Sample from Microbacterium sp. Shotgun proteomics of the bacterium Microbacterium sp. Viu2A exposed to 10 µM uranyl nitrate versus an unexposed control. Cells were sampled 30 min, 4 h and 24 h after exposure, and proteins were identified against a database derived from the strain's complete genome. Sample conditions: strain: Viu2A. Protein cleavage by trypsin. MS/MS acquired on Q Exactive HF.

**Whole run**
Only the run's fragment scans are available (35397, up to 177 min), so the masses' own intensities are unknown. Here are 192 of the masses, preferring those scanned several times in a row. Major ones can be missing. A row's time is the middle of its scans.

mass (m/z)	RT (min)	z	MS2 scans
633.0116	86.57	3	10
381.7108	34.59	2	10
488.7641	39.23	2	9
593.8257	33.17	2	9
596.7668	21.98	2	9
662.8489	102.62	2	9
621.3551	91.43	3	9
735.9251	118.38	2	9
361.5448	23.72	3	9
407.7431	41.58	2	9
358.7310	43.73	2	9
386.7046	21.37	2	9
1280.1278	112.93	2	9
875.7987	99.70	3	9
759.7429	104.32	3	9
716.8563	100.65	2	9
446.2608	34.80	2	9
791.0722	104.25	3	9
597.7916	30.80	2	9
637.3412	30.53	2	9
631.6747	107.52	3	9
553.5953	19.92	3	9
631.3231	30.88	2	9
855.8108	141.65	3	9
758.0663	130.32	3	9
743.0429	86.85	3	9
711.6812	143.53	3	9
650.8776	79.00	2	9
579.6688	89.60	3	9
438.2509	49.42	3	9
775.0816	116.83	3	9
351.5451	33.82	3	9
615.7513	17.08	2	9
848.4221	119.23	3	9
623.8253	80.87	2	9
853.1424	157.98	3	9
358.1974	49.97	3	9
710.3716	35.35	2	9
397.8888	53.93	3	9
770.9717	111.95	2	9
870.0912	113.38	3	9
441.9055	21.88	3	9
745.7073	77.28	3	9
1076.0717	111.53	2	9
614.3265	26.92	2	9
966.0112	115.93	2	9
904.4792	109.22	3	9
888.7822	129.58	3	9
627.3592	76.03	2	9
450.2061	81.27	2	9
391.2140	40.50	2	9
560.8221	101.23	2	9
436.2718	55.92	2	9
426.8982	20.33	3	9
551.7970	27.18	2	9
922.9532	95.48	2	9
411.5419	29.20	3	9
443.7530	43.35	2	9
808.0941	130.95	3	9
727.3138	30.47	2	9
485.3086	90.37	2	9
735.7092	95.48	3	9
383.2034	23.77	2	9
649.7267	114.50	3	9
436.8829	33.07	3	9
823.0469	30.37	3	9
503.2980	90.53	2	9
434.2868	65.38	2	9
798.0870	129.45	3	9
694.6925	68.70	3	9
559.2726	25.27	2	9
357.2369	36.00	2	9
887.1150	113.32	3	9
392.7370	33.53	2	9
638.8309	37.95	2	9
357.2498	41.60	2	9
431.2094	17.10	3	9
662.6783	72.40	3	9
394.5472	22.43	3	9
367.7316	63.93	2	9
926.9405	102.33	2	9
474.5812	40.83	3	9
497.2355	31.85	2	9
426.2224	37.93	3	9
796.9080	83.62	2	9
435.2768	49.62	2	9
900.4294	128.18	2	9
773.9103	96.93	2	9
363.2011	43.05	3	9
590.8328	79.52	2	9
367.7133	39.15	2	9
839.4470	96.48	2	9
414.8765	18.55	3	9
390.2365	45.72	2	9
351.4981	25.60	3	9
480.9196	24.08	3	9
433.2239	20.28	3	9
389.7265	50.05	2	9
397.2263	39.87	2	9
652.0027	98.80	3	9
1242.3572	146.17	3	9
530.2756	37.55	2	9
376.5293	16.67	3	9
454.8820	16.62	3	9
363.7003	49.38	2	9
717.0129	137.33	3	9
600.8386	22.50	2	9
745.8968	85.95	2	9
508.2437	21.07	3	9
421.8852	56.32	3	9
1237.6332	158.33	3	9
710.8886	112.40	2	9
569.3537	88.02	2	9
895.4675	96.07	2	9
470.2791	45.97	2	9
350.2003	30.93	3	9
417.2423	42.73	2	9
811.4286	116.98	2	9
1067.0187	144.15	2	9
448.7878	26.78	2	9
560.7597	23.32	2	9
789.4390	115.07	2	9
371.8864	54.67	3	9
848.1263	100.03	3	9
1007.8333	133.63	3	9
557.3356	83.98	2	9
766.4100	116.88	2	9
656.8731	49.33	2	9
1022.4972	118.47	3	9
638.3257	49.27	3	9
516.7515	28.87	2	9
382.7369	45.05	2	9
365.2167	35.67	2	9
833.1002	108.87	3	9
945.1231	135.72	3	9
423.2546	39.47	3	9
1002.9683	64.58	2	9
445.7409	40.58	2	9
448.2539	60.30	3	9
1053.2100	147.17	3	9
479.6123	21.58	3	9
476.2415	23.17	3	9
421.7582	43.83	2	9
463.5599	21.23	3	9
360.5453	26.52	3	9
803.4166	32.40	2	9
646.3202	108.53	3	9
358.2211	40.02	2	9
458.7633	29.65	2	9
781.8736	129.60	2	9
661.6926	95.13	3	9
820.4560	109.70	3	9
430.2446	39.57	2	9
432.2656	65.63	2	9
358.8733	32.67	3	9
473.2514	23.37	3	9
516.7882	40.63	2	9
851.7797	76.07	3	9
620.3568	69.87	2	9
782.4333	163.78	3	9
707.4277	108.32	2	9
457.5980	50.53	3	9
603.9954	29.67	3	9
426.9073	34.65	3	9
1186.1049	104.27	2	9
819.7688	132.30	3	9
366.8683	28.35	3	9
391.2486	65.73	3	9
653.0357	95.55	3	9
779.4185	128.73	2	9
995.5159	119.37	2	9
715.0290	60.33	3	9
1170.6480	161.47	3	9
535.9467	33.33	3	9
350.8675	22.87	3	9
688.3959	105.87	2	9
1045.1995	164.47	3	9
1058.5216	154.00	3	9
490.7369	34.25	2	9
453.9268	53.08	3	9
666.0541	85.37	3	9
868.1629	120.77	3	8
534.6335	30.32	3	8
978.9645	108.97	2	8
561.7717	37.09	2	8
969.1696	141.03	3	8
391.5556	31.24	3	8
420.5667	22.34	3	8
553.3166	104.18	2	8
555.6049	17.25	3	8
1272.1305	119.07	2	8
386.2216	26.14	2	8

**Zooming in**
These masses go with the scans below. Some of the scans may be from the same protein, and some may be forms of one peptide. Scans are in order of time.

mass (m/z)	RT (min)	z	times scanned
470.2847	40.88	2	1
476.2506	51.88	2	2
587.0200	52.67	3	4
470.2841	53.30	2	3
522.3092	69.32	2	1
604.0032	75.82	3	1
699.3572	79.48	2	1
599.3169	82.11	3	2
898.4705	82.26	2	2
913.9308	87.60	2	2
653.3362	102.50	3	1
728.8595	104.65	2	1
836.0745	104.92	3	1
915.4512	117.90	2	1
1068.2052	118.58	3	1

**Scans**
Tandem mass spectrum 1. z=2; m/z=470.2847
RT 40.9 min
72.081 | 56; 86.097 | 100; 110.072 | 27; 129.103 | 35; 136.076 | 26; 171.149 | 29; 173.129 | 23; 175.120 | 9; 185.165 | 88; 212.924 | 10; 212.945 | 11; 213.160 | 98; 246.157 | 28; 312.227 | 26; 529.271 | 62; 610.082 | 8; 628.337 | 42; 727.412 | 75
Matches:
* IVVVGPEAR (99%)
From: UDP-N-acetylmuramoyl-tripeptide--D-alanyl-D-alanine ligase (murF, A0AAJ5VDN2, Microbacterium maritypicum)
Annotated peaks: immonium V 72.08, immonium L/I 86.10, y1 175.12, a2 185.17, b2 213.16, y2 246.16, b3 312.23, y5 529.27, y6 628.34, y7 727.41

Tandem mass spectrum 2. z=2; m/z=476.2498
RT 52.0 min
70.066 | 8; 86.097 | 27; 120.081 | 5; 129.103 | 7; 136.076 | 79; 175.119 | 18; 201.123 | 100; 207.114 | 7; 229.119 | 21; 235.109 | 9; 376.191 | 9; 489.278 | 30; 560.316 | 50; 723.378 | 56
Matches:
* DLYALNSR (99%)
From: DUF885 domain-containing protein (MLI01_18650, A0A4Y4B987, Microbacterium maritypicum)
Annotated peaks: immonium L/I 86.10, immonium Y 136.08, y1 175.12, a2 201.12, int YA-CO 207.11, b2 229.12, int YA 235.11, y3 376.19, y4 489.28, y5 560.32, y6 723.38

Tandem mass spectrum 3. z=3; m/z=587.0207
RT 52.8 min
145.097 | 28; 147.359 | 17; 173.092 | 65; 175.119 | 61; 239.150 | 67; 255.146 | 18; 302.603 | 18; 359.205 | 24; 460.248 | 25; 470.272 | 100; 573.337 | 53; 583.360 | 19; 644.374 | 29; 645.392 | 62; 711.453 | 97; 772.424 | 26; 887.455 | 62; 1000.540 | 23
Matches:
* VRVDIHTARPGIVIGR (90%)
From: 30S ribosomal protein S3 (rpsC, A0ACD4B4N2, Microbacterium maritypicum)
Annotated peaks: int TA-CO 145.10, int TA 173.09, y1 175.12, b2-NH3 239.15, b4 470.27, b10++ 573.34, b5 583.36, y12++ 645.39, y7 711.45

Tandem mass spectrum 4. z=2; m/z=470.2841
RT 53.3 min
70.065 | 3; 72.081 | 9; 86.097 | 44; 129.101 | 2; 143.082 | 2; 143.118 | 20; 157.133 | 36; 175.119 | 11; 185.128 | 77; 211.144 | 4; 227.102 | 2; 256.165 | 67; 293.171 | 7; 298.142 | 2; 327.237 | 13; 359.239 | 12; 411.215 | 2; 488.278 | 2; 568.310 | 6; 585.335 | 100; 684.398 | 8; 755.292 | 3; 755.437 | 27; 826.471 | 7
Matches:
* LAAVPEALR (99%)
From: DUF885 domain-containing protein (MLI01_18650, A0A4Y4B987, Microbacterium maritypicum)
Annotated peaks: immonium P 70.07, immonium V 72.08, immonium L/I 86.10, int AA 143.08, a2 157.13, y1 175.12, b2 185.13, int PE 227.10, b3 256.17, y5++ 293.17, y3 359.24, y4 488.28, y5-NH3 568.31, y5 585.34, y6 684.40, y7 755.44, y8 826.47

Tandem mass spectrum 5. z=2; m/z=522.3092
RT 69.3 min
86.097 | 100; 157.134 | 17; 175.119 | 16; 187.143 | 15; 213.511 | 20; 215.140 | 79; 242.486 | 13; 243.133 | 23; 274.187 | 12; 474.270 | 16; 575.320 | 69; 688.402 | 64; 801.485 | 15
Matches:
* ELLLTAEVR (99%)
From: Transcription-repair-coupling factor (mfd, A0AAD3ZZ97, Microbacterium maritypicum)
Annotated peaks: immonium L/I 86.10, y1 175.12, a2 215.14, b2 243.13, y2 274.19, y4 474.27, y5 575.32, y6 688.40, y7 801.49

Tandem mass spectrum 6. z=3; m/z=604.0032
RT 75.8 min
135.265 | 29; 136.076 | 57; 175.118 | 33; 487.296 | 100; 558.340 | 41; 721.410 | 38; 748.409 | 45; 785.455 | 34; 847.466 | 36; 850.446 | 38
Matches:
* SIRDYLVLEYAPSKR (99%)
From: Transcription-repair-coupling factor (mfd, A0AAD3ZZ97, Microbacterium maritypicum)
Annotated peaks: immonium Y 136.08, y1 175.12, y4 487.30, y5 558.34, y6 721.41, b6 748.41, b7 847.47, y7 850.45

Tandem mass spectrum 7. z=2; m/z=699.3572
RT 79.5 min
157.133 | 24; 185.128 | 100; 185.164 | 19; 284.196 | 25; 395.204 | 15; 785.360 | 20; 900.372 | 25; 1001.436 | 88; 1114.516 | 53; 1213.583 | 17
Matches:
* LAVLTDNEFYGR (99%)
From: Transcription-repair-coupling factor (mfd, A0AAD3ZZ97, Microbacterium maritypicum)
Annotated peaks: a2 157.13, b2 185.13, b3 284.20, y3 395.20, y6 785.36, y7 900.37, y8 1001.44, y9 1114.52, y10 1213.58

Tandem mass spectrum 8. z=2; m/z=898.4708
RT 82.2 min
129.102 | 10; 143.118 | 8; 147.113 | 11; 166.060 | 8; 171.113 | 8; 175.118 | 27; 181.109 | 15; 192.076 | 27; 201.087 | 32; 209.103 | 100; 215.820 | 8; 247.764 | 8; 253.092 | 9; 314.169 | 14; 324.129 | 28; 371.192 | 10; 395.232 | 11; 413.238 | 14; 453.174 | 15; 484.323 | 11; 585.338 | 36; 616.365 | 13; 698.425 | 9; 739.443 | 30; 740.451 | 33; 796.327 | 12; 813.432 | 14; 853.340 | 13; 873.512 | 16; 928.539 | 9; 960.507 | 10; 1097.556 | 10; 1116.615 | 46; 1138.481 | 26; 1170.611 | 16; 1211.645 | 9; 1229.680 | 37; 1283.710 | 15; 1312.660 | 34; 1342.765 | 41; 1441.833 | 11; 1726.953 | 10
Matches:
* AVAELGASHFDIPEAIR (99%)
From: DUF885 domain-containing protein (MLI01_18650, A0A4Y4B987, Microbacterium maritypicum)
Annotated peaks: a2 143.12, b2 171.11, y1 175.12, b4 371.19, y5 585.34, y6 698.43, y7 813.43, y8 960.51, y9 1097.56, y12 1312.66
Looks chimeric with: EAIVVLNQSTPGTPLVR/2 at m/z 897.51, with b2 201.09, b3 314.17, b4 413.24, y4 484.32, y7 739.44

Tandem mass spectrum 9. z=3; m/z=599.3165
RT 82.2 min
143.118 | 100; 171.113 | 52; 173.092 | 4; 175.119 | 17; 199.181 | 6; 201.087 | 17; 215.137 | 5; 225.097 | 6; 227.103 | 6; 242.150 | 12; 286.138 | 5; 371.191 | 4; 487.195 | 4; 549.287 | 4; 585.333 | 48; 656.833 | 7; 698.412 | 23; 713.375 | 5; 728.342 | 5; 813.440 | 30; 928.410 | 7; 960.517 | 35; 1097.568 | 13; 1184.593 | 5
The same neutral mass as scan 8, at another charge and at about the same time. Shared peaks include that scan's b2, b4, y1, y5, y6, y7, y8 and y9.
Matches:
* AVAELGASHFDIPEAIR (99%)
From: DUF885 domain-containing protein (MLI01_18650, A0A4Y4B987, Microbacterium maritypicum)
Annotated peaks: a2 143.12, b2 171.11, int AE-CO 173.09, y1 175.12, int AE 201.09, int SH 225.10, int PE 227.10, b3 242.15, b4 371.19, int SHFD 487.20, y9++ 549.29, y5 585.33, y12++ 656.83, y6 698.41, y13++ 713.38, y7 813.44, y8 960.52, y9 1097.57, y10 1184.59

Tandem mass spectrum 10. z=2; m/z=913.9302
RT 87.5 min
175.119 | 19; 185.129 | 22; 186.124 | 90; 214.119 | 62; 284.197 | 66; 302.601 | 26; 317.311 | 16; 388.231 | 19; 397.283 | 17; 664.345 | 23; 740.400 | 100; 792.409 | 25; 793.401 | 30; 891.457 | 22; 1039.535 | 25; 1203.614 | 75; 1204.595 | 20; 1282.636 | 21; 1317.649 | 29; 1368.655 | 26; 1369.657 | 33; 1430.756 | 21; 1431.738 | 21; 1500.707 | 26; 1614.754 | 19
Matches:
* NVNMSDQFVQFEVNR (99%)
From: DUF885 domain-containing protein (MLI01_18650, A0A4Y4B987, Microbacterium maritypicum)
Annotated peaks: y1 175.12, a2 186.12, b2 214.12, y3 388.23, y5 664.35, y6 792.41, y11 1368.66, y11 13C 1369.66

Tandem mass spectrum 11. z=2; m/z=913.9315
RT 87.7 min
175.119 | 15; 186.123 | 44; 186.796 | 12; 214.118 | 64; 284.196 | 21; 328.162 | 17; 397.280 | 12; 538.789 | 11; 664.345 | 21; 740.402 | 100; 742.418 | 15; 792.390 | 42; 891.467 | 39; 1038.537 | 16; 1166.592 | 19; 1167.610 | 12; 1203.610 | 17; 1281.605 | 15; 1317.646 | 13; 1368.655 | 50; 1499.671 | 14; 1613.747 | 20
The same precursor as scan 10 and at about the same time. Shared peaks include scan 10's b2, y1, y5, y6 and y11.
Matches:
* NVNMSDQFVQFEVNR (99%)
From: DUF885 domain-containing protein (MLI01_18650, A0A4Y4B987, Microbacterium maritypicum)
Annotated peaks: y1 175.12, a2 186.12, b2 214.12, b3 328.16, y5 664.35, y6 792.39, y7 891.47, y8 1038.54, y9 1166.59, y10 1281.61, y11 1368.66, y12 1499.67, y13 1613.75

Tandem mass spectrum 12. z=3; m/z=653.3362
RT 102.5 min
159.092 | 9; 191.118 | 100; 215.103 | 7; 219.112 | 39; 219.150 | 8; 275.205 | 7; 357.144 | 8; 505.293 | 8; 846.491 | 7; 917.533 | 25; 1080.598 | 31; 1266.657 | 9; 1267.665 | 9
Matches:
* AFVDASTWYAELVTEKK (90%)
From: Sugar ABC transporter substrate-binding protein (PWF71_09375, A0AAJ5V9Q9, Microbacterium maritypicum)
Annotated peaks: immonium W 159.09, a2 191.12, int VD 215.10, b2 219.11, y2 275.21, y4 505.29, y7 846.49, y8 917.53, y9 1080.60, y10 1266.66, y10 13C 1267.67

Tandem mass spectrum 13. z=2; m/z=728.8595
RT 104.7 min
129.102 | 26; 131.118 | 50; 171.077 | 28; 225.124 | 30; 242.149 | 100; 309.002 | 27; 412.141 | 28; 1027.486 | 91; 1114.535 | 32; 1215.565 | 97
Matches:
* LQTSPWSDFFTK (90%)
From: Sugar ABC transporter substrate-binding protein (PWF71_09375, A0AAJ5V9Q9, Microbacterium maritypicum)
Annotated peaks: y1-H2O 129.10, b2-NH3 225.12, b2 242.15, y8 1027.49, y9 1114.54, y10 1215.57

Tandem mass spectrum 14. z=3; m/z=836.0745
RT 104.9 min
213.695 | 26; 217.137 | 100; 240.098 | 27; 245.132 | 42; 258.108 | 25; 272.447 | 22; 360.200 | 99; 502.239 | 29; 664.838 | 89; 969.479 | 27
Matches:
* LMEQLGYLDDPADRLGMLDGQR (60%)
From: DUF885 domain-containing protein (MLI01_18650, A0A4Y4B987, Microbacterium maritypicum), if the peptide is right
Annotated peaks: a2 217.14, int EQ-H2O 240.10, b2 245.13, int EQ 258.11, y3 360.20, b4 502.24, y12++ 664.84

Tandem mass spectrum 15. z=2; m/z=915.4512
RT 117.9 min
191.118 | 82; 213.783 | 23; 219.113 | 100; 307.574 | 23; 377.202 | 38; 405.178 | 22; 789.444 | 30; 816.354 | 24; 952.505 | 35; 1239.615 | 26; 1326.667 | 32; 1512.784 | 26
Against scan 12, this peptide measures about 128.10 Da lighter. Shared peaks include that scan's b2. Shifted by that mass: scan 12's y4 to 377.20 (y3 here), y8 to 789.44 (y7 here), y9 to 952.51 (y8 here).
Matches:
* AFVDASTWYAELVTEK (90%)
From: Sugar ABC transporter substrate-binding protein (PWF71_09375, A0AAJ5V9Q9, Microbacterium maritypicum)
Annotated peaks: a2 191.12, b2 219.11, y3 377.20, y7 789.44, y8 952.51, y10 1239.62, y11 1326.67

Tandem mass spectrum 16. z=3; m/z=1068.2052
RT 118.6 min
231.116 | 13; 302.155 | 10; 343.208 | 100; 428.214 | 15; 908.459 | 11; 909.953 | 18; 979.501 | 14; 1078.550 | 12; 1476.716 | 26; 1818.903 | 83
Matches:
* MVAEQTAIANEILPGASVEEAVAHLEADPAR (60%)
From: DUF885 domain-containing protein (MLI01_18650, A0A4Y4B987, Microbacterium maritypicum), if the peptide is right
Annotated peaks: b2 231.12, b3 302.16, y3 343.21, int VAEQ 428.21, y8 908.46, y18++ 909.95, y9 979.50, y10 1078.55, y18 1818.90

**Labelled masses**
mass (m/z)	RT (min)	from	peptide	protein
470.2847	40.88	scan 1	IVVVGPEAR	murF
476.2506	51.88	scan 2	DLYALNSR	DUF885 domain-containing protein (A0A4Y4B987)
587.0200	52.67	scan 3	VRVDIHTARPGIVIGR	rpsC
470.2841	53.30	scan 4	LAAVPEALR	DUF885 domain-containing protein (A0A4Y4B987)
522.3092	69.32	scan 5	ELLLTAEVR	mfd
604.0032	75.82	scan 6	SIRDYLVLEYAPSKR	mfd
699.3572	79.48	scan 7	LAVLTDNEFYGR	mfd
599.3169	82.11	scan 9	AVAELGASHFDIPEAIR	DUF885 domain-containing protein (A0A4Y4B987)
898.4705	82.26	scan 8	AVAELGASHFDIPEAIR	DUF885 domain-containing protein (A0A4Y4B987)
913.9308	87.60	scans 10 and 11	NVNMSDQFVQFEVNR	DUF885 domain-containing protein (A0A4Y4B987)
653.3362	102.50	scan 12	AFVDASTWYAELVTEKK	Sugar ABC transporter substrate-binding protein (A0AAJ5V9Q9)
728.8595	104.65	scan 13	LQTSPWSDFFTK	Sugar ABC transporter substrate-binding protein (A0AAJ5V9Q9)
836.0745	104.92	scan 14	LMEQLGYLDDPADRLGMLDGQR (uncertain)	DUF885 domain-containing protein (A0A4Y4B987), if the peptide is right
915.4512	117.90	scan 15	AFVDASTWYAELVTEK	Sugar ABC transporter substrate-binding protein (A0AAJ5V9Q9)
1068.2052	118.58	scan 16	MVAEQTAIANEILPGASVEEAVAHLEADPAR (uncertain)	DUF885 domain-containing protein (A0A4Y4B987), if the peptide is right

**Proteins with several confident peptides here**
- Scans 2, 4, 8, 9, 10 and 11: 4 peptides of DUF885 domain-containing protein (MLI01_18650, A0A4Y4B987, Microbacterium maritypicum). These scans cover residues 133-141, 236-243, 315-331 and 484-498 of its 558 residues. Scans 14 and 16 may belong here too.
- Scans 5, 6 and 7: 3 peptides of Transcription-repair-coupling factor (mfd, A0AAD3ZZ97, Microbacterium maritypicum). These scans cover residues 235-243, 464-475 and 534-548 of its 1191 residues.
- Scans 12, 13 and 15: 3 peptides of Sugar ABC transporter substrate-binding protein (PWF71_09375, A0AAJ5V9Q9, Microbacterium maritypicum). These scans cover residues 70-81 and 226-242 of its 419 residues.